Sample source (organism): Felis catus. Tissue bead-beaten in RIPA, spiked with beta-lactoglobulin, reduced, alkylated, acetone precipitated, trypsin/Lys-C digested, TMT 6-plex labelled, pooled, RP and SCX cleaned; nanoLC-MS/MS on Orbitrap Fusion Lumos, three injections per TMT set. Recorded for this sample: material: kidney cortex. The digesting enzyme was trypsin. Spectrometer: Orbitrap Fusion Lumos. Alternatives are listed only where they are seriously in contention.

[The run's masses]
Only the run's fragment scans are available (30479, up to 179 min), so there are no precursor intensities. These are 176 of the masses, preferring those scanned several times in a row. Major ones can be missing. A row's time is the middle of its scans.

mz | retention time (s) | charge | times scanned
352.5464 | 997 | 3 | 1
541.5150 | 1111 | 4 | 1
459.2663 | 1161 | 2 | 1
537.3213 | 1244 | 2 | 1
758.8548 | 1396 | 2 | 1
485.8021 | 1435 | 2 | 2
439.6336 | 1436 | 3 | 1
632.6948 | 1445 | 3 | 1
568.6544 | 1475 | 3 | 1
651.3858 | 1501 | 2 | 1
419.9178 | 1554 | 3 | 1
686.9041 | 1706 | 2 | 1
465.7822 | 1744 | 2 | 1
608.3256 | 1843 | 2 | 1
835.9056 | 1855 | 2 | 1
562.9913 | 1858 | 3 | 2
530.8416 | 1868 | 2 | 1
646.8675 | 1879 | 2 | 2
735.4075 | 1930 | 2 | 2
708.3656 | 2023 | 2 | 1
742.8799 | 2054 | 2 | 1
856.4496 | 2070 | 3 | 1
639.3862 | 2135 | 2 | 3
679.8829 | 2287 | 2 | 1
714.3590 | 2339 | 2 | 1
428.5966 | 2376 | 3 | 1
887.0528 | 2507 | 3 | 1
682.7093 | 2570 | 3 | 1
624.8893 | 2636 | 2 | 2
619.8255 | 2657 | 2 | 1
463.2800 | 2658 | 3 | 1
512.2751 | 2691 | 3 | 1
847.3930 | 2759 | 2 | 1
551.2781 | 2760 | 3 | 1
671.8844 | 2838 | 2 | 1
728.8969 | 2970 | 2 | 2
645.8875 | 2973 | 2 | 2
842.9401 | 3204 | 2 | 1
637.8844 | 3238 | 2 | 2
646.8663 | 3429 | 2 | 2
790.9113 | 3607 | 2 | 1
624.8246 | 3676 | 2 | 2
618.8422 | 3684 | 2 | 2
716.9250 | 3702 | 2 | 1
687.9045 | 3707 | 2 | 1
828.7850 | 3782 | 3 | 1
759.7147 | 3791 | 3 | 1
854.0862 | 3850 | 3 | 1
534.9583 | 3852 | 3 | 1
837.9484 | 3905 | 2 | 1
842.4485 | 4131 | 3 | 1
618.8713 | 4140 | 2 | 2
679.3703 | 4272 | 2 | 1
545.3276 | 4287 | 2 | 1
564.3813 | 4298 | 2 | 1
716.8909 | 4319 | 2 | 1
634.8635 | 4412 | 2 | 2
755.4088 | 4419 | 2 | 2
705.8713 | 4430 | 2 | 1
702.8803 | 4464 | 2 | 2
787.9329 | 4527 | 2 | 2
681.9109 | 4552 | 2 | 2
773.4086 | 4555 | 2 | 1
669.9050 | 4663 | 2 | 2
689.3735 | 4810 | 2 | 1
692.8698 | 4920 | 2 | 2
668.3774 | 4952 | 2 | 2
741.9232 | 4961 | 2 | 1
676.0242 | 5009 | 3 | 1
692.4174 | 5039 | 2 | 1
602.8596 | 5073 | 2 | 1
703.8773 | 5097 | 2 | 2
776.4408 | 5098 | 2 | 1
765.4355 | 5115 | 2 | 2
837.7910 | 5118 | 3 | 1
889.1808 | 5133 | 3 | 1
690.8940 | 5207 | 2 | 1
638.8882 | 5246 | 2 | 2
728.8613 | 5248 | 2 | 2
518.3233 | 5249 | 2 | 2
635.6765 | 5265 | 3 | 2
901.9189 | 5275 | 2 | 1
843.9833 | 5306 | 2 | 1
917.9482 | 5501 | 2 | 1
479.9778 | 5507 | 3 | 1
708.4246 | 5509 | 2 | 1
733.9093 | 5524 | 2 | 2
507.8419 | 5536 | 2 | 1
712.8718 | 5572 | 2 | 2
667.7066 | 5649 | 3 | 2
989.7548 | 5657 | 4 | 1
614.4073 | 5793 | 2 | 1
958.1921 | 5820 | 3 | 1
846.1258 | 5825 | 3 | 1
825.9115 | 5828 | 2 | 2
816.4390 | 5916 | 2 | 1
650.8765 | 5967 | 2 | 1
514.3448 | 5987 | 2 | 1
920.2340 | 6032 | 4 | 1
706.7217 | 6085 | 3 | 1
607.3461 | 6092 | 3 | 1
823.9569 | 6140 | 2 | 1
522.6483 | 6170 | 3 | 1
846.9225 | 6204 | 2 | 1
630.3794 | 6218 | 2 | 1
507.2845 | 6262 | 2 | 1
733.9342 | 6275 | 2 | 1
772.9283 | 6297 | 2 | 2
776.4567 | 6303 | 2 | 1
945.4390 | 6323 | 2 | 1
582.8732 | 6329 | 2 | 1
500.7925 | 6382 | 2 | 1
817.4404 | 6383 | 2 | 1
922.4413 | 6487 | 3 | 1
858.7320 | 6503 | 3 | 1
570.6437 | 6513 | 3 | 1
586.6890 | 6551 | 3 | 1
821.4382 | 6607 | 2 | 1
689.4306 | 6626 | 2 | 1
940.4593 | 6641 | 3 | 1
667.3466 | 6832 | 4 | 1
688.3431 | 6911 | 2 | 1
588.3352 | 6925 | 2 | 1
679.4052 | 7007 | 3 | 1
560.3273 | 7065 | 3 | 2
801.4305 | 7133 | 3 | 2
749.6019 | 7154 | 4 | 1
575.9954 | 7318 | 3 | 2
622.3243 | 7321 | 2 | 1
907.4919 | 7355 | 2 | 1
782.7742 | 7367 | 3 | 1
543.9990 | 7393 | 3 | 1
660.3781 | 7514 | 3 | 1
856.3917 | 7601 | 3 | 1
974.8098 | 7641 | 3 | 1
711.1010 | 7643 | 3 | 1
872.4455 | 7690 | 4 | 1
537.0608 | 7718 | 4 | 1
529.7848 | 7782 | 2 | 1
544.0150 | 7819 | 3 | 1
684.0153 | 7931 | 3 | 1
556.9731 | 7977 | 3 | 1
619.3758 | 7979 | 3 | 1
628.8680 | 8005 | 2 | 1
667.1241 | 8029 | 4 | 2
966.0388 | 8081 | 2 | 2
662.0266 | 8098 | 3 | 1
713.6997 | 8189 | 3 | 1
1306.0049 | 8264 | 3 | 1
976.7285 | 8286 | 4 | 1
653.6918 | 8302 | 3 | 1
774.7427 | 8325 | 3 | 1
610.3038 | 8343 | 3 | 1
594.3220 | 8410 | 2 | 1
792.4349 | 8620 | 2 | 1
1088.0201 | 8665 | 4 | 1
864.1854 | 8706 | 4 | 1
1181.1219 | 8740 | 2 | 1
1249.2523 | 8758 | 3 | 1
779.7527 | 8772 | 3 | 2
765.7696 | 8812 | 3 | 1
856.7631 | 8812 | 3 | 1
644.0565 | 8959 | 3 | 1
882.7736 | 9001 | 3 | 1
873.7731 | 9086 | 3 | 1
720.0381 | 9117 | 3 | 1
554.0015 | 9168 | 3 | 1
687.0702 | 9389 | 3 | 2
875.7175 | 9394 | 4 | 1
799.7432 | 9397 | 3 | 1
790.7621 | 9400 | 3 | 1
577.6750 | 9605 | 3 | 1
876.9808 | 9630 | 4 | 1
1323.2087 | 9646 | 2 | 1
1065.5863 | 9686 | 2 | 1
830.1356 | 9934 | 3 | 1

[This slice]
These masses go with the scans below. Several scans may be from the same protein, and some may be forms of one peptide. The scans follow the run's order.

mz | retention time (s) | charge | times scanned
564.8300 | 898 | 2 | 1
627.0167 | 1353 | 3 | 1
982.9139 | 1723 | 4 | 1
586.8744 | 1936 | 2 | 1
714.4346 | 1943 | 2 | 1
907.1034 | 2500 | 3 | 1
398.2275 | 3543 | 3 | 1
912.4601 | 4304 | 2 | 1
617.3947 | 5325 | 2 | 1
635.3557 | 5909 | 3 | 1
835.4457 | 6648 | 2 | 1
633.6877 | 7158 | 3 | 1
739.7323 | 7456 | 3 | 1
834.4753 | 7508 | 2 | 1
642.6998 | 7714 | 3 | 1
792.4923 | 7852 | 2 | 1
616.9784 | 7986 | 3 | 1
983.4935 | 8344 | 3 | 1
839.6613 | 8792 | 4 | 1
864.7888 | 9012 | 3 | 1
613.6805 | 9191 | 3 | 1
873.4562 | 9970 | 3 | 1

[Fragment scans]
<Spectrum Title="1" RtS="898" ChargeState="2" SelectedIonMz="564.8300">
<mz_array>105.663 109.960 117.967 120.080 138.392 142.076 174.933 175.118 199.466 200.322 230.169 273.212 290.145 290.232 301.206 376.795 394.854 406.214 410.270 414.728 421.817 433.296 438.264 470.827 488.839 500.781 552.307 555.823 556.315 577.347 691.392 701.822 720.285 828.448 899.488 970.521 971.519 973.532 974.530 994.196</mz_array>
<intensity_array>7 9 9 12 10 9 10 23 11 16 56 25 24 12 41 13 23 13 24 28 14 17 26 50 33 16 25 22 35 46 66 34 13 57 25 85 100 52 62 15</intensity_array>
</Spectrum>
Best hit: [TMT6plex]-AHNSGGK[TMT6plex], 0.90
Labelled peaks: whole tag (230.17) | a(1)+ (273.21) | b(1)+ (301.21) | y(6)-NH3++ (406.21) | a(2)+ (410.27) | y(6)++ (414.73) | y(2)+ (433.30) | b(2)+ (438.26) | b(3)+ (552.31) | p-H2O++ (555.82) | p-NH3++ (556.32) | y(4)+ (577.35) | y(5)+ (691.39) | y(6)+ (828.45)

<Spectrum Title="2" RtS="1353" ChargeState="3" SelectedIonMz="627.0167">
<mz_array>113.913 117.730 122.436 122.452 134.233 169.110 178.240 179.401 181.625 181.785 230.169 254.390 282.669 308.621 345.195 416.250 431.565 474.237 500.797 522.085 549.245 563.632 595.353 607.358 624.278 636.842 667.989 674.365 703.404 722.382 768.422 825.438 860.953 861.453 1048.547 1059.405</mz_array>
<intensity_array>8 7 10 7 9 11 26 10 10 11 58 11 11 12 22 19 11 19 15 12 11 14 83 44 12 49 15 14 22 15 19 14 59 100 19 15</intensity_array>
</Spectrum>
Best hit: [TMT6plex]-DEK[TMT6plex]PAASDSSGK[TMT6plex], 0.90
Labelled peaks: whole tag (230.17) | b(1)+ (345.20) | b(3)++ (416.25) | b(2)+ (474.24) | y(4)+ (607.36) | b(8)++ (636.84) | y(10)++ (703.40) | y(5)+ (722.38) | y(9)+ (1048.55)

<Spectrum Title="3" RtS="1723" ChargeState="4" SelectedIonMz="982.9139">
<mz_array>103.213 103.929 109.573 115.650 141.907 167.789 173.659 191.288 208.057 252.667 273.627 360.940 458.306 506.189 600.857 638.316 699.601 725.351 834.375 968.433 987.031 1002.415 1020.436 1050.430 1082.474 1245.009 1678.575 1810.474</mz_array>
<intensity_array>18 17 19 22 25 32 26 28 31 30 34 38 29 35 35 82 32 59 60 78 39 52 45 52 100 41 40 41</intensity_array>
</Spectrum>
Best hit: [TMT6plex]-NMYSGGENVQMN[Deamidated]GDTPHDGGHGGGGGGHADC[Carbamidomethyl]EELQR picked at isotope +1, 0.55
Labelled peaks: b(3)+ (638.32) | b(4)+ (725.35) | y(6)+ (834.38) | b(7)+ (968.43) | y(8)+ (1020.44) | y(21)++ (1050.43) | b(8)+ (1082.47)

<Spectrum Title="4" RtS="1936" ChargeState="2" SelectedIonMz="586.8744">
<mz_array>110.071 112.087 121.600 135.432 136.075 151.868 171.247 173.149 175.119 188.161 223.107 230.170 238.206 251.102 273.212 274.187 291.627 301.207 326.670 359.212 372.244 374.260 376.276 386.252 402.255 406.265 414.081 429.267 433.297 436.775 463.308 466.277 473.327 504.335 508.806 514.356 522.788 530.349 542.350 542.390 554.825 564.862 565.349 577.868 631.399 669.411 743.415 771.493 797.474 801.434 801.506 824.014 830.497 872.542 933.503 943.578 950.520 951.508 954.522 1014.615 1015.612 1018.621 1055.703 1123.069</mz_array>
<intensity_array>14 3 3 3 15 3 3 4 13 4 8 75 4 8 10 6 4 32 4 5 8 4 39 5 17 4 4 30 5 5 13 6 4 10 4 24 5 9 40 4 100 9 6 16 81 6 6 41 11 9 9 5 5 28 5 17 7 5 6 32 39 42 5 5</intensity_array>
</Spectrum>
Best hit: [TMT6plex]-AAGIPASK[TMT6plex], 0.75
Labelled peaks: whole tag (230.17) | a(1)+ (273.21) | b(1)+ (301.21) | b(2)+ (372.24) | y(1)+ (376.28) | b(3)+ (429.27) | y(7)++ (436.78) | y(2)+ (463.31) | a(4)+ (514.36) | b(4)+ (542.35) | p-H2O++ (577.87) | y(4)+ (631.40) | b(7)+ (797.47) | y(6)+ (801.51) | y(7)+ (872.54)

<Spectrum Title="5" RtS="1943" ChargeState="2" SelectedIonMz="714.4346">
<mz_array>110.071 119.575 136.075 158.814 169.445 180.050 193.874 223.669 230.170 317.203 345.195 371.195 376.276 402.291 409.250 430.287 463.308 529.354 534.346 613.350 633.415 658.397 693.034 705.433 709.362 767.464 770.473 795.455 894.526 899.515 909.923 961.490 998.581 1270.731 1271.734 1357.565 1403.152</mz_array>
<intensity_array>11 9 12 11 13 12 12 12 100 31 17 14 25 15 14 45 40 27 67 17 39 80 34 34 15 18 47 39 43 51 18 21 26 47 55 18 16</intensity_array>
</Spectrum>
Best hit: [TMT6plex]-SIVEHVASK[TMT6plex], 0.99
Labelled peaks: immonium H (110.07) | whole tag (230.17) | b(1)+ (317.20) | y(1)+ (376.28) | a(2)+ (402.29) | b(2)+ (430.29) | y(2)+ (463.31) | b(3)+ (529.35) | y(3)+ (534.35) | y(4)+ (633.42) | b(4)+ (658.40) | p-H2O++ (705.43) | a(5)+ (767.46) | y(5)+ (770.47) | b(5)+ (795.46) | b(6)+ (894.53) | y(6)+ (899.52) | y(7)+ (998.58)

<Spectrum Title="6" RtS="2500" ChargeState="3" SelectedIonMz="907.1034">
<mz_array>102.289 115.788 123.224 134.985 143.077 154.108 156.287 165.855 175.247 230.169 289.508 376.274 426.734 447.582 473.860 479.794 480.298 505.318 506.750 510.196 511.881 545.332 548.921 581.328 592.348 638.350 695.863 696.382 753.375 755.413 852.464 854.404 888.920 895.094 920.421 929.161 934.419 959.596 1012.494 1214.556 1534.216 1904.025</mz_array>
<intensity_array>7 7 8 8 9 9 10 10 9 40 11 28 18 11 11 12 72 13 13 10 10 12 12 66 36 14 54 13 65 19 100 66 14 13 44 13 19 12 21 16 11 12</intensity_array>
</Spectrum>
Best hit: [TMT6plex]-K[TMT6plex]GSLDSDNDDSDC[Carbamidomethyl]PYSEK[TMT6plex], 0.99
Labelled peaks: whole tag (230.17) | y(1)+ (376.27) | y(5)++ (426.73) | b(5)++ (480.30) | y(2)+ (505.32) | y(6)++ (506.75) | b(7)++ (581.33) | y(3)+ (592.35) | b(8)++ (638.35) | b(9)++ (695.86) | b(10)++ (753.38) | y(4)+ (755.41) | y(5)+ (852.46) | b(12)++ (854.40) | b(13)++ (934.42) | b(5)+ (959.60) | y(6)+ (1012.49) | y(8)+ (1214.56)

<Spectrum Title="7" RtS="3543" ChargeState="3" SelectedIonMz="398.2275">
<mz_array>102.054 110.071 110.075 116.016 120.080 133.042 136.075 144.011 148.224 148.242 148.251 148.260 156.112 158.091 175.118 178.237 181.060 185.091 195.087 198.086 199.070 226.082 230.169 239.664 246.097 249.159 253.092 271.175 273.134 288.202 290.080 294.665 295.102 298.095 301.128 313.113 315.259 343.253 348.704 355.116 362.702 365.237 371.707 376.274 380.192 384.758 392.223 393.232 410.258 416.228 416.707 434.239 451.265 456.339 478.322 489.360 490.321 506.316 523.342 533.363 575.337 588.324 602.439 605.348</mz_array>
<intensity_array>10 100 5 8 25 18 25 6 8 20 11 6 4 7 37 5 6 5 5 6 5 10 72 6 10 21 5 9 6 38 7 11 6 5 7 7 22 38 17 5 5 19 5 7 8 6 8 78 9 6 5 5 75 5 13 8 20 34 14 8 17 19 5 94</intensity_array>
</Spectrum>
Best hit: [TMT6plex]-IFDHYIR, 0.99
Labelled peaks: immonium H (110.07) | immonium F (120.08) | immonium Y (136.08) | y(1)-NH3+ (158.09) | y(1)+ (175.12) | whole tag (230.17) | internal DH (253.09) | y(2)-NH3+ (271.18) | internal HY-CO (273.13) | y(2)+ (288.20) | y(4)++ (294.67) | internal HY (301.13) | a(1)+ (315.26) | b(1)+ (343.25) | b(4)-H2O++ (362.70) | b(4)++ (371.71) | p-H2O+++ (392.22) | y(6)-H2O++ (416.71) | y(3)-NH3+ (434.24) | y(3)+ (451.27) | b(2)+ (490.32) | y(4)+ (588.32) | b(3)+ (605.35)

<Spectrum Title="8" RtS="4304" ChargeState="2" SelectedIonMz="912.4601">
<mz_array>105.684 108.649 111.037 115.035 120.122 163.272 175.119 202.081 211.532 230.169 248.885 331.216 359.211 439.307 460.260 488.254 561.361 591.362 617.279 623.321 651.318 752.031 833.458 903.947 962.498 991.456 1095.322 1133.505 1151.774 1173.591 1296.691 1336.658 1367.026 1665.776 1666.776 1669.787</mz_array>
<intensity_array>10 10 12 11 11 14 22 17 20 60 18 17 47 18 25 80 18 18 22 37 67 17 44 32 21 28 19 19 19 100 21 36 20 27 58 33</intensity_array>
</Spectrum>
Best hit: [TMT6plex]-EEYPNENQVVFAR, 0.99
Labelled peaks: y(1)+ (175.12) | whole tag (230.17) | a(1)+ (331.22) | b(1)+ (359.21) | a(2)+ (460.26) | b(2)+ (488.25) | y(5)+ (591.36) | a(3)+ (623.32) | b(3)+ (651.32) | y(7)+ (833.46) | p-NH3++ (903.95) | y(8)+ (962.50) | b(6)+ (991.46) | y(10)+ (1173.59) | y(11)+ (1336.66)

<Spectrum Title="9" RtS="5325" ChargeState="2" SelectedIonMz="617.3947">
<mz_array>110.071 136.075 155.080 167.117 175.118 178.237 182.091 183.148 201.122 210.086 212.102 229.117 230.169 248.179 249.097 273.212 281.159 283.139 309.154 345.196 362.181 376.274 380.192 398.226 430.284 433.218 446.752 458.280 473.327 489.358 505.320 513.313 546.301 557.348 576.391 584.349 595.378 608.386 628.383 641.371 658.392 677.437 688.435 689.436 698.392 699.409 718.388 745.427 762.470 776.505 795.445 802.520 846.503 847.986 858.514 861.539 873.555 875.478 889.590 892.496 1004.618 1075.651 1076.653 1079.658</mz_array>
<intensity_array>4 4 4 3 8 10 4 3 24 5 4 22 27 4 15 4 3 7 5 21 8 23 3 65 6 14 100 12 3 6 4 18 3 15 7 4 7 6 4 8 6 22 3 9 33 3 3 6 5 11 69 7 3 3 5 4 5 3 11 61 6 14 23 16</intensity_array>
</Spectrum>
Best hit: [TMT6plex]-DLVTSLK[TMT6plex], 0.99
Labelled peaks: whole tag (230.17) | b(1)+ (345.20) | y(1)+ (376.27) | a(2)+ (430.28) | b(2)+ (458.28) | y(2)+ (489.36) | b(3)+ (557.35) | y(3)+ (576.39) | p-H2O++ (608.39) | b(4)+ (658.39) | y(4)+ (677.44) | b(5)+ (745.43) | y(5)+ (776.51) | b(6)+ (858.51) | y(6)+ (889.59)

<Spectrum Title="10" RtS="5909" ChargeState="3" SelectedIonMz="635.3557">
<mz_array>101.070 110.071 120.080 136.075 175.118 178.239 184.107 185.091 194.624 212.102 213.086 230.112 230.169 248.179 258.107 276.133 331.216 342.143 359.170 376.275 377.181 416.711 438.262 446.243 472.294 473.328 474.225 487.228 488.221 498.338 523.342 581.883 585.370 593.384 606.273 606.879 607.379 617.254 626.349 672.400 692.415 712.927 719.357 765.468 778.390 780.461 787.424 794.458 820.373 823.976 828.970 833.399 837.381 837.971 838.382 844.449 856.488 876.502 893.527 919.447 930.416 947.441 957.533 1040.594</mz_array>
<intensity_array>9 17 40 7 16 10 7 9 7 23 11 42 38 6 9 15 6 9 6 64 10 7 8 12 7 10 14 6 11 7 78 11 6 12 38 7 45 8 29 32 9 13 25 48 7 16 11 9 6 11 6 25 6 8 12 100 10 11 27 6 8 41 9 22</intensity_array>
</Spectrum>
Best hit: [TMT6plex]-ELAEAIK[TMT6plex]PNYSPN, 0.65
Labelled peaks: immonium Y (136.08) | y(2)-H2O+ (212.10) | y(2)-NH3+ (213.09) | y(2)+ (230.11) | whole tag (230.17) | a(1)+ (331.22) | b(2)+ (472.29) | b(7)++ (607.38) | b(9)++ (712.93) | b(10)++ (794.46) | b(11)-H2O++ (828.97) | b(11)++ (837.97) | b(6)+ (856.49)

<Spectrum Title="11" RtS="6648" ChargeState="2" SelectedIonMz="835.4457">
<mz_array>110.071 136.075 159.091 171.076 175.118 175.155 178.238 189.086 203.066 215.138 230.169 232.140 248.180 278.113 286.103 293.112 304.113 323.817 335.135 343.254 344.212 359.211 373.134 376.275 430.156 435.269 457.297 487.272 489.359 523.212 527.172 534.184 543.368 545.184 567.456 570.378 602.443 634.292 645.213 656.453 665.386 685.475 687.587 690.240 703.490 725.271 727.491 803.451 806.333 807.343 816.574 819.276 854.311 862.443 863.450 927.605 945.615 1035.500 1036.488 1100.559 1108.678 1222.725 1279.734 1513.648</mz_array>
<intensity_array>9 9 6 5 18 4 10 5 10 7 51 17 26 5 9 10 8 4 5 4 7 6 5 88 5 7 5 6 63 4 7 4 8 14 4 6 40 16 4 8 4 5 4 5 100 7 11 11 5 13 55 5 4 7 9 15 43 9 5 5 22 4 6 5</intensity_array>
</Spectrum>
Best hit: SDTSGNYEITLLK[TMT6plex], 0.99
Labelled peaks: immonium Y (136.08) | internal TS-H2O (171.08) | internal TS (189.09) | b(2)+ (203.07) | internal IT (215.14) | whole tag (230.17) | internal NY (278.11) | b(3)-H2O+ (286.10) | internal YE (293.11) | b(3)+ (304.11) | internal GNY (335.14) | b(4)-H2O+ (373.13) | y(1)+ (376.28) | b(5)-H2O+ (430.16) | y(2)+ (489.36) | b(6)-NH3+ (545.18) | y(3)+ (602.44) | y(4)-H2O+ (685.48) | y(4)+ (703.49) | b(7)+ (725.27) | y(5)+ (816.57) | b(8)+ (854.31) | y(6)-H2O+ (927.61) | y(6)+ (945.62) | y(7)+ (1108.68) | y(8)+ (1222.73) | y(9)+ (1279.73)

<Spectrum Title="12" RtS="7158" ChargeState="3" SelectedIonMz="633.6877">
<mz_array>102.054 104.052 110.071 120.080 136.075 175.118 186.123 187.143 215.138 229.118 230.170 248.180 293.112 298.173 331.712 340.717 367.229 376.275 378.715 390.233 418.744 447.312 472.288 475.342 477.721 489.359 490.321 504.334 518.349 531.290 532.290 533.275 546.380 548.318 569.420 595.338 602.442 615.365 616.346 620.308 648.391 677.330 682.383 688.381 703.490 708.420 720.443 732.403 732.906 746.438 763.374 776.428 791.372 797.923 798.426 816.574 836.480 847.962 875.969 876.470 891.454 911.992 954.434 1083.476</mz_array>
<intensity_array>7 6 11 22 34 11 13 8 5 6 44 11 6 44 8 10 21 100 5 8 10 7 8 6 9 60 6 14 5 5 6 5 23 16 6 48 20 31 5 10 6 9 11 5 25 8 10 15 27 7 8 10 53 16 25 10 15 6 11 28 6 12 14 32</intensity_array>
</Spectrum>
Against scan 11, the neutral mass is about 229.16 Da heavier. Shared peaks include scan 11's y(1)+, y(2)+, y(3)+, y(4)+ and y(5)+. Shifted by that mass: scan 11's b(3)+ to 533.28, b(7)+ to 954.43, b(8)+ to 1083.48.
Best hit: [TMT6plex]-SDTSGNYEITLLK[TMT6plex], 0.99
Labelled peaks: immonium E (102.05) | immonium Y (136.08) | whole tag (230.17) | y(1)+ (376.28) | y(2)+ (489.36) | b(3)+ (533.28) | y(3)+ (602.44) | b(4)+ (620.31) | b(5)+ (677.33) | y(4)+ (703.49) | a(6)+ (763.37) | b(6)+ (791.37) | y(5)+ (816.57) | b(7)+ (954.43) | b(8)+ (1083.48)

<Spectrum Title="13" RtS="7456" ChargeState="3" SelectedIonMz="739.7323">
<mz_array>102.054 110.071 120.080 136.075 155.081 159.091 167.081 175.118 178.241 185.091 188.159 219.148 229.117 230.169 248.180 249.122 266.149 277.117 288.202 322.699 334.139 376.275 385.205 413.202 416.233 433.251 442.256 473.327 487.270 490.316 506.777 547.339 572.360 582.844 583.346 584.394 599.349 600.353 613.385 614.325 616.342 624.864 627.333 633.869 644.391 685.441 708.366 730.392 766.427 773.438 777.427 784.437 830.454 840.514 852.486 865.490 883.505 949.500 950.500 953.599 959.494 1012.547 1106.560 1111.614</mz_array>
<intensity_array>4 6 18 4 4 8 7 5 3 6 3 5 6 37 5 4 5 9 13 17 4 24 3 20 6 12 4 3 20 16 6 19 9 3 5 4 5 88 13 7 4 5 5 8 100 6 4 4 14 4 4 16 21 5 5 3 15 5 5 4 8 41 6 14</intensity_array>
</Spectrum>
Best hit: [TMT6plex]-GEAIPSVEVFEGEPGNK[TMT6plex], 0.99
Labelled peaks: immonium E (102.05) | immonium F (120.08) | internal PG (155.08) | internal PS-H2O (167.08) | internal PS (185.09) | internal VE (229.12) | whole tag (230.17) | internal FE-CO (249.12) | internal FE (277.12) | y(4)++ (322.70) | internal FEG (334.14) | y(1)+ (376.28) | internal PSVE (413.20) | b(2)+ (416.23) | b(3)+ (487.27) | y(2)+ (490.32) | y(3)+ (547.34) | a(4)+ (572.36) | b(4)+ (600.35) | y(4)+ (644.39) | y(11)-H2O++ (708.37) | b(6)-H2O+ (766.43) | y(5)+ (773.44) | b(6)+ (784.44) | y(6)+ (830.45) | b(7)-H2O+ (865.49) | b(7)+ (883.51) | y(7)+ (959.49) | b(8)+ (1012.55) | y(8)+ (1106.56) | b(9)+ (1111.61)

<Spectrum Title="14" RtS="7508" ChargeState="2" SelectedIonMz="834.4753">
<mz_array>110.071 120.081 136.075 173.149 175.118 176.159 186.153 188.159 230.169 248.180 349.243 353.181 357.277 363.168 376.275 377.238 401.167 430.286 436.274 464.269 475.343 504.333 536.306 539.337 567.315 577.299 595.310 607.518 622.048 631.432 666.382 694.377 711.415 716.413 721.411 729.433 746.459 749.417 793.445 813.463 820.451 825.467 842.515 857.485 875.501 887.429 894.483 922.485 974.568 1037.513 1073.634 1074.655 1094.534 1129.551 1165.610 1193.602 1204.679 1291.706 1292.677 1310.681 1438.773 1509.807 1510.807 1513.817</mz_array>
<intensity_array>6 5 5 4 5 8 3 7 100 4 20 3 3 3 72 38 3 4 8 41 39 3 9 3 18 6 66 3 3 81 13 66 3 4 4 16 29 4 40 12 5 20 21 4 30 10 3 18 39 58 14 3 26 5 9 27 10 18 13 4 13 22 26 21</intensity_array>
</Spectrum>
Best hit: [TMT6plex]-FSMVVEDGVVK[TMT6plex], 0.99
Labelled peaks: immonium F (120.08) | whole tag (230.17) | a(1)+ (349.24) | y(1)+ (376.28) | b(1)+ (377.24) | internal VEDG (401.17) | a(2)+ (436.27) | b(2)+ (464.27) | y(2)+ (475.34) | a(3)+ (567.32) | b(3)-H2O+ (577.30) | b(3)+ (595.31) | y(4)+ (631.43) | a(4)+ (666.38) | b(4)+ (694.38) | y(5)-NH3+ (729.43) | y(5)+ (746.46) | b(5)+ (793.45) | p-H2O++ (825.47) | y(6)-H2O+ (857.49) | y(6)+ (875.50) | b(6)+ (922.49) | y(7)+ (974.57) | b(7)+ (1037.51) | y(8)+ (1073.63) | b(8)+ (1094.53) | a(9)+ (1165.61) | b(9)+ (1193.60) | y(9)+ (1204.68) | y(10)+ (1291.71) | b(10)+ (1292.68)

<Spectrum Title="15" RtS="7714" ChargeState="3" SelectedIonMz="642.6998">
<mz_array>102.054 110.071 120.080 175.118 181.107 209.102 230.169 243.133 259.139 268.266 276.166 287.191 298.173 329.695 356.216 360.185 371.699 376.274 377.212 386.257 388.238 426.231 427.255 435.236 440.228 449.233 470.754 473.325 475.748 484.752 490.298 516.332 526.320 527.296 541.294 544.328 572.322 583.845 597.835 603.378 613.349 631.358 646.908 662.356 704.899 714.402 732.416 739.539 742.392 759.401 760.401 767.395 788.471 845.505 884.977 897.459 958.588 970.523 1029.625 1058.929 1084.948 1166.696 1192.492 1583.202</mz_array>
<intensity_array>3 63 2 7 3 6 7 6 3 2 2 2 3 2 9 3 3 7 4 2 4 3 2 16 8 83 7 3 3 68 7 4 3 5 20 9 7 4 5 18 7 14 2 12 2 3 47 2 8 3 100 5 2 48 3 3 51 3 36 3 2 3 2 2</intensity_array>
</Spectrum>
Best hit: [TMT6plex]-GVGTSEHALIEILTTR, 0.99
Labelled peaks: immonium E (102.05) | immonium H (110.07) | y(1)+ (175.12) | internal HA-CO (181.11) | internal HA (209.10) | whole tag (230.17) | internal IE (243.13) | y(2)-NH3+ (259.14) | y(2)+ (276.17) | b(1)+ (287.19) | internal LIE (356.22) | y(3)-NH3+ (360.19) | y(3)+ (377.21) | b(2)+ (386.26) | internal ALIE (427.26) | b(7)-H2O++ (440.23) | b(7)++ (449.23) | b(8)-H2O++ (475.75) | b(8)++ (484.75) | y(4)+ (490.30) | a(4)+ (516.33) | b(4)-H2O+ (526.32) | b(9)++ (541.29) | b(4)+ (544.33) | y(10)++ (583.85) | b(10)++ (597.84) | y(5)+ (603.38) | b(5)-H2O+ (613.35) | b(5)+ (631.36) | b(11)++ (662.36) | y(6)+ (732.42) | b(6)-H2O+ (742.39) | b(6)+ (760.40) | y(7)+ (845.51) | b(7)+ (897.46) | y(8)+ (958.59) | y(9)+ (1029.63)

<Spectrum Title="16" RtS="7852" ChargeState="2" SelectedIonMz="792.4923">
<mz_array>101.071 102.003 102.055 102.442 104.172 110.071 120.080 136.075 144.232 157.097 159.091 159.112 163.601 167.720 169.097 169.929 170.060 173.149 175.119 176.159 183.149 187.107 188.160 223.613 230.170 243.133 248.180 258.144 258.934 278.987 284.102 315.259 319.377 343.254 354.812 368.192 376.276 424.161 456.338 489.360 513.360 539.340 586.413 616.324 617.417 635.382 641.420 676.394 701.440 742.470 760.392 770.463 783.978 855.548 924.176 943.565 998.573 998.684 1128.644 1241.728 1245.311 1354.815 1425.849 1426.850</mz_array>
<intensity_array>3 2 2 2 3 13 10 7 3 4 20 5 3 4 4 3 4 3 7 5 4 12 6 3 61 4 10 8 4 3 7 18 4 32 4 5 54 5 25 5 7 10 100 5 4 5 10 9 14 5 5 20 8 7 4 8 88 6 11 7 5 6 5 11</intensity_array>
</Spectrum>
Best hit: [TMT6plex]-LLGQEIDPLK[TMT6plex], 0.99
Labelled peaks: immonium Q (101.07) | immonium E (102.06) | whole tag (230.17) | internal EI (243.13) | a(1)+ (315.26) | b(1)+ (343.25) | y(1)+ (376.28) | b(2)+ (456.34) | y(2)+ (489.36) | b(3)+ (513.36) | y(3)+ (586.41) | b(4)+ (641.42) | y(4)+ (701.44) | a(5)+ (742.47) | b(5)+ (770.46) | p-NH3++ (783.98) | y(6)+ (943.57) | b(7)+ (998.57) | y(8)+ (1128.64) | y(9)+ (1241.73)

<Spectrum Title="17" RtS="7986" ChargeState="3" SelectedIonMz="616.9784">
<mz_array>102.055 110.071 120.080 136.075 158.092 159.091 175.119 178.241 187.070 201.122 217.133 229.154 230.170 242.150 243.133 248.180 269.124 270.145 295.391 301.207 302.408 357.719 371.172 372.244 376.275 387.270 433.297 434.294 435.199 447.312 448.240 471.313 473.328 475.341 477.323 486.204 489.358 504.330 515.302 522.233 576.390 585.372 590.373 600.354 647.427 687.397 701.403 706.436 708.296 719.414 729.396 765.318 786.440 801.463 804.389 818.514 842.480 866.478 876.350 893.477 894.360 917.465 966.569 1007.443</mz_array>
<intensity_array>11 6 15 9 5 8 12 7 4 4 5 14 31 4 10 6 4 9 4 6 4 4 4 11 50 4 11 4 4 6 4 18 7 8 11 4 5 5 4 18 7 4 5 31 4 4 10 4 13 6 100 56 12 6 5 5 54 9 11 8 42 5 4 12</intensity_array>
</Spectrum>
Best hit: [TMT6plex]-AAVEELLEGGESMER, 0.99
Labelled peaks: immonium E (102.06) | y(1)-NH3+ (158.09) | y(1)+ (175.12) | internal EG (187.07) | whole tag (230.17) | internal EL (243.13) | b(1)+ (301.21) | b(2)+ (372.24) | y(3)+ (435.20) | b(3)+ (471.31) | y(4)+ (522.23) | b(4)+ (600.35) | a(5)+ (701.40) | y(6)+ (708.30) | b(5)+ (729.40) | y(7)+ (765.32) | b(6)+ (842.48) | y(8)-H2O+ (876.35) | y(8)+ (894.36) | y(9)+ (1007.44)

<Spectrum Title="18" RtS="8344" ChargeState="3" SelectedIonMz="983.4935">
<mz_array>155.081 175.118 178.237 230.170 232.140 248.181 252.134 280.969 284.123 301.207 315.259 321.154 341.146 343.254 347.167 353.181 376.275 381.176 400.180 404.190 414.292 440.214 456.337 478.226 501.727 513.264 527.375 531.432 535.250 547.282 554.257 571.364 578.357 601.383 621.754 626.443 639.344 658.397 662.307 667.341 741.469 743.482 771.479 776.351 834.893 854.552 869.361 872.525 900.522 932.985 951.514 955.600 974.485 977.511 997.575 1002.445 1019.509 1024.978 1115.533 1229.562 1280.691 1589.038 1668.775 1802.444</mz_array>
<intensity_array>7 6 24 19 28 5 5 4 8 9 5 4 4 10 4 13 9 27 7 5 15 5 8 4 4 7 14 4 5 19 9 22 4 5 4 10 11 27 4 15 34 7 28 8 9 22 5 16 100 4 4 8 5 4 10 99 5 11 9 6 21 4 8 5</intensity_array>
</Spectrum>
Best hit: [TMT6plex]-LLDSLEPPGEPGPSTNIPENDTVDGR, 0.99
Labelled peaks: internal PG (155.08) | y(1)+ (175.12) | whole tag (230.17) | y(2)+ (232.14) | internal PPG (252.13) | internal PGE (284.12) | a(1)+ (315.26) | internal PEN (341.15) | b(1)+ (343.25) | y(3)+ (347.17) | internal EPPG (381.18) | internal PSTN (400.18) | internal PGPST (440.21) | b(2)+ (456.34) | internal PPGEP (478.23) | y(9)++ (501.73) | internal PSTNI (513.26) | internal PPGEPG (535.25) | y(5)+ (547.28) | internal PGPSTN (554.26) | b(3)+ (571.36) | b(4)+ (658.40) | y(6)+ (662.31) | a(5)+ (743.48) | b(5)+ (771.48) | y(7)+ (776.35) | y(16)++ (834.89) | a(6)+ (872.53) | b(6)+ (900.52) | b(7)+ (997.58) | y(9)+ (1002.45) | y(20)++ (1024.98) | y(10)+ (1115.53) | y(11)+ (1229.56) | b(10)+ (1280.69) | y(16)+ (1668.78)

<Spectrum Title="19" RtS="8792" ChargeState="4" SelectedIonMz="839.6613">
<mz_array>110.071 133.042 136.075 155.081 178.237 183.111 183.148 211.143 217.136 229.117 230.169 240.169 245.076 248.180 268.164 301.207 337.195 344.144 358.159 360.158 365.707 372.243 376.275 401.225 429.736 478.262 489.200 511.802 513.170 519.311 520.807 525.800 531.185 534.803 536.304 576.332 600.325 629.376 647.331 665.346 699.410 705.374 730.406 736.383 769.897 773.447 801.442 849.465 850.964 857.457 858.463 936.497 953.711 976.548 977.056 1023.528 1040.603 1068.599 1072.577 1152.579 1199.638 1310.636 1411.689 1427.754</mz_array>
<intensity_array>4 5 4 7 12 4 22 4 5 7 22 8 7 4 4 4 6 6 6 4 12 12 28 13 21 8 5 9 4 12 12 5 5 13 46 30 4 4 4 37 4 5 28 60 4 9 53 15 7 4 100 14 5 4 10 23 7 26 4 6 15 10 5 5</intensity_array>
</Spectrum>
Best hit: [TMT6plex]-AAFGPGAGPIMLDEVEC[Carbamidomethyl]TGTESSLAEC[Carbamidomethyl]K[TMT6plex], 0.99
Labelled peaks: immonium C(cam) (133.04) | internal GP (155.08) | internal PI-CO (183.15) | internal PI (211.14) | internal LD (229.12) | whole tag (230.17) | internal DE (245.08) | internal GPI (268.16) | b(1)+ (301.21) | internal DEV (344.14) | internal LDE (358.16) | internal MLD (360.16) | b(2)+ (372.24) | y(1)+ (376.28) | internal MLDE (489.20) | b(3)+ (519.31) | y(2)+ (536.30) | b(4)+ (576.33) | y(3)-H2O+ (647.33) | y(3)+ (665.35) | b(6)+ (730.41) | y(4)+ (736.38) | a(7)+ (773.45) | b(7)+ (801.44) | y(5)+ (849.47) | b(8)+ (858.46) | y(6)+ (936.50) | y(7)+ (1023.53) | a(10)+ (1040.60) | b(10)+ (1068.60) | y(8)+ (1152.58) | b(11)+ (1199.64) | y(10)+ (1310.64) | y(11)+ (1411.69) | b(13)+ (1427.75)

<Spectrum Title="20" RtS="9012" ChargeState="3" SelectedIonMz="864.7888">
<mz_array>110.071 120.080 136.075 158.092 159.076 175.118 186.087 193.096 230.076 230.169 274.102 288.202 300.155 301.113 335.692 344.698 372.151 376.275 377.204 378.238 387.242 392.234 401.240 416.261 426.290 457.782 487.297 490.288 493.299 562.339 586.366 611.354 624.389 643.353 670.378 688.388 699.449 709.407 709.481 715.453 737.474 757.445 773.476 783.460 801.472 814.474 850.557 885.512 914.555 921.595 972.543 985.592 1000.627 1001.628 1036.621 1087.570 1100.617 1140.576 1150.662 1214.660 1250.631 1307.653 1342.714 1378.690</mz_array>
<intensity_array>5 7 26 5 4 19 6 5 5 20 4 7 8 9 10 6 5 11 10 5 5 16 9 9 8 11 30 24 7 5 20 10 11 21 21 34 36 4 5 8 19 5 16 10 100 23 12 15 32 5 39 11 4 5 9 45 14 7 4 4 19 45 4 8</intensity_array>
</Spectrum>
Best hit: [TMT6plex]-M[Oxidation]LPTIIADNAGYDSADLVAQLR, 0.99
Labelled peaks: immonium Y (136.08) | y(1)-NH3+ (158.09) | internal SA (159.08) | y(1)+ (175.12) | internal NA (186.09) | internal DN (230.08) | whole tag (230.17) | internal DSA (274.10) | y(2)+ (288.20) | internal IAD (300.16) | internal ADN (301.11) | internal ADNA (372.15) | b(1)+ (377.20) | y(3)+ (416.26) | b(2)-CH4SO+ (426.29) | y(4)+ (487.30) | b(2)+ (490.29) | y(5)+ (586.37) | b(4)-CH4SO+ (624.39) | b(4)-H2O+ (670.38) | b(4)+ (688.39) | y(6)+ (699.45) | b(5)-CH4SO+ (737.47) | a(5)+ (773.48) | b(5)-H2O+ (783.46) | b(5)+ (801.47) | y(7)+ (814.47) | b(6)-CH4SO+ (850.56) | y(8)+ (885.51) | b(6)+ (914.56) | b(7)-CH4SO+ (921.60) | y(9)+ (972.54) | b(7)+ (985.59) | b(8)-CH4SO+ (1036.62) | y(10)+ (1087.57) | b(8)+ (1100.62) | b(9)-CH4SO+ (1150.66) | b(9)+ (1214.66) | y(11)+ (1250.63) | y(12)+ (1307.65) | b(11)+ (1342.71) | y(13)+ (1378.69)

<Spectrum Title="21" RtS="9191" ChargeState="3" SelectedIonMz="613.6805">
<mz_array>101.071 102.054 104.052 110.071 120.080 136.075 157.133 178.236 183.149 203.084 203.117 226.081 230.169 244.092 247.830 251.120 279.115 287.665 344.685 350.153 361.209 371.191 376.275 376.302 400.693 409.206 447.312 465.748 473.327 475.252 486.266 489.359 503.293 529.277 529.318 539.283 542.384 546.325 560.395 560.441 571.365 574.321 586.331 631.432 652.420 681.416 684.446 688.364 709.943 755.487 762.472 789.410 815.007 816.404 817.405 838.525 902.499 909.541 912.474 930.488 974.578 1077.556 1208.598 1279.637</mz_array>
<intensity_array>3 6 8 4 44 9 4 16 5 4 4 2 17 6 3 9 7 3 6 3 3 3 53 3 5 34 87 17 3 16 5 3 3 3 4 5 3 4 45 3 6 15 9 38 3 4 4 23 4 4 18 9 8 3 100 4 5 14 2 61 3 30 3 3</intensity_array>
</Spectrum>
Best hit: [TMT6plex]-MNVNEIFMAIAK[TMT6plex], 0.99
Labelled peaks: immonium E (102.05) | immonium M (104.05) | immonium F (120.08) | internal MA (203.08) | internal NE-H2O (226.08) | whole tag (230.17) | internal NE (244.09) | internal FM-CO (251.12) | internal FM (279.12) | internal FMA (350.15) | b(1)+ (361.21) | y(1)+ (376.28) | y(2)+ (447.31) | b(2)+ (475.25) | y(3)-H2O+ (542.38) | a(3)+ (546.33) | y(3)+ (560.40) | b(3)+ (574.32) | y(4)+ (631.43) | b(4)+ (688.36) | y(5)+ (762.47) | a(5)+ (789.41) | b(5)+ (817.41) | a(6)+ (902.50) | y(6)+ (909.54) | b(6)-H2O+ (912.47) | b(6)+ (930.49) | b(7)+ (1077.56) | b(8)+ (1208.60) | b(9)+ (1279.64)

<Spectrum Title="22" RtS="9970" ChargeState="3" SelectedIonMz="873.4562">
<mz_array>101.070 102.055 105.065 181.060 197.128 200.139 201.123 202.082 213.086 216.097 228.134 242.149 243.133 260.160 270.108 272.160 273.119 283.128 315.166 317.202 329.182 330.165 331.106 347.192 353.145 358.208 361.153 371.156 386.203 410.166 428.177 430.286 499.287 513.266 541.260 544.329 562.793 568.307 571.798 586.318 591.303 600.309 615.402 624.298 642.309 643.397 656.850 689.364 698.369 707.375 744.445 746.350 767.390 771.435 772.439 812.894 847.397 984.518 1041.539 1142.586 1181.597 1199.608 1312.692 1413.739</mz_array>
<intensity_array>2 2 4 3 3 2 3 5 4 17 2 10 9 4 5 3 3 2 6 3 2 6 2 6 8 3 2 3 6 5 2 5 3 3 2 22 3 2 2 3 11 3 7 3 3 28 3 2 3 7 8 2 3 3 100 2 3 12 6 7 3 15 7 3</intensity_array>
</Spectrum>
Best hit: [TMT6plex]-SLNVEPDGTGLTC[Carbamidomethyl]SLASNIISQL, 0.99
Labelled peaks: immonium Q (101.07) | immonium E (102.06) | internal LN-CO (200.14) | internal SL (201.12) | internal SN (202.08) | internal PD (213.09) | internal SQ (216.10) | internal LN (228.13) | y(2)-H2O+ (242.15) | y(2)-NH3+ (243.13) | y(2)+ (260.16) | internal PDG (270.11) | internal TGL (272.16) | internal ASN (273.12) | internal SNI (315.17) | b(1)+ (317.20) | y(3)-H2O+ (329.18) | y(3)-NH3+ (330.17) | y(3)+ (347.19) | internal C[Carbamidomethyl]SL (361.15) | internal PDGT (371.16) | internal LASN (386.20) | internal PDGTG (428.18) | b(2)+ (430.29) | internal PDGTGL (541.26) | b(3)+ (544.33) | a(4)+ (615.40) | b(4)+ (643.40) | a(5)+ (744.45) | b(5)+ (772.44) | b(7)+ (984.52) | b(8)+ (1041.54) | b(9)+ (1142.59) | b(10)-H2O+ (1181.60) | b(10)+ (1199.61) | b(11)+ (1312.69) | b(12)+ (1413.74)

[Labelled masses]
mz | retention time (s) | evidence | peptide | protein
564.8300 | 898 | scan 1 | [TMT6plex]-AHNSGGK[TMT6plex] | Peroxiredoxin-5 (A0ABI7YRC6)
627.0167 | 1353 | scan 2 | [TMT6plex]-DEK[TMT6plex]PAASDSSGK[TMT6plex] | TFG
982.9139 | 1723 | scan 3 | [TMT6plex]-NMYSGGENVQMN[Deamidated]GDTPHDGGHGGGGGGHADC[Carbamidomethyl]EELQR picked at isotope +1 (uncertain) | SLC4A4, if the peptide is right
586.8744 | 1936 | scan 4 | [TMT6plex]-AAGIPASK[TMT6plex] (uncertain) | SIRT3, if the peptide is right
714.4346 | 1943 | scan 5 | [TMT6plex]-SIVEHVASK[TMT6plex] | PSPH
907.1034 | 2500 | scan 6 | [TMT6plex]-K[TMT6plex]GSLDSDNDDSDC[Carbamidomethyl]PYSEK[TMT6plex] | SLC4A4
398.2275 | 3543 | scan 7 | [TMT6plex]-IFDHYIR | KYAT1
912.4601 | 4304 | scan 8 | [TMT6plex]-EEYPNENQVVFAR | ERP44
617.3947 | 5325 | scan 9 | [TMT6plex]-DLVTSLK[TMT6plex] | P4HA1
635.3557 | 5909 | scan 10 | [TMT6plex]-ELAEAIK[TMT6plex]PNYSPN (uncertain) | UPB1, if the peptide is right
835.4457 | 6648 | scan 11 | SDTSGNYEITLLK[TMT6plex] | ANXA3
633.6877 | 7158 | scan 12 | [TMT6plex]-SDTSGNYEITLLK[TMT6plex] | ANXA3
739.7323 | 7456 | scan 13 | [TMT6plex]-GEAIPSVEVFEGEPGNK[TMT6plex] | Peroxiredoxin-5 (A0ABI7YRC6)
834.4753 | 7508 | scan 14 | [TMT6plex]-FSMVVEDGVVK[TMT6plex] | Peroxiredoxin-5 (A0ABI7YRC6)
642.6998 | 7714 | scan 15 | [TMT6plex]-GVGTSEHALIEILTTR | ANXA3
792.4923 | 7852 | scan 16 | [TMT6plex]-LLGQEIDPLK[TMT6plex] | KYAT1
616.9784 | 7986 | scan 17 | [TMT6plex]-AAVEELLEGGESMER | TBCC
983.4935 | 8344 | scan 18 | [TMT6plex]-LLDSLEPPGEPGPSTNIPENDTVDGR | TFG
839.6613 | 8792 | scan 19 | [TMT6plex]-AAFGPGAGPIMLDEVEC[Carbamidomethyl]TGTESSLAEC[Carbamidomethyl]K[TMT6plex] | LGALS3BP
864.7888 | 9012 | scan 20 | [TMT6plex]-M[Oxidation]LPTIIADNAGYDSADLVAQLR | CCT2
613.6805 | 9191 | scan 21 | [TMT6plex]-MNVNEIFMAIAK[TMT6plex] | RAB5A
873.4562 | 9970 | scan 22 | [TMT6plex]-SLNVEPDGTGLTC[Carbamidomethyl]SLASNIISQL | Peroxiredoxin-5 (A0ABI7YRC6)

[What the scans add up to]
- Scans 1, 13, 14 and 22: 4 peptides of Peroxiredoxin-5 (A0ABI7YRC6). These scans cover residues 5-21, 86-92 and 127-160 of its 160 residues.
- Scans 2 and 18: 2 peptides of PB1 domain-containing protein (TFG, A0ABI7X9T2). These scans cover residues 119-156 of its 413 residues.
- Scans 7 and 16: 2 peptides of Aminotransferase class I/classII large domain-containing protein (KYAT1, A0ABI8AII4). These scans cover residues 117-126 and 427-433 of its 459 residues.
- Scans 11, 12 and 15: 2 peptides of Annexin (ANXA3, A0ABI7ZDA7). These scans cover residues 105-120 and 305-317 of its 336 residues.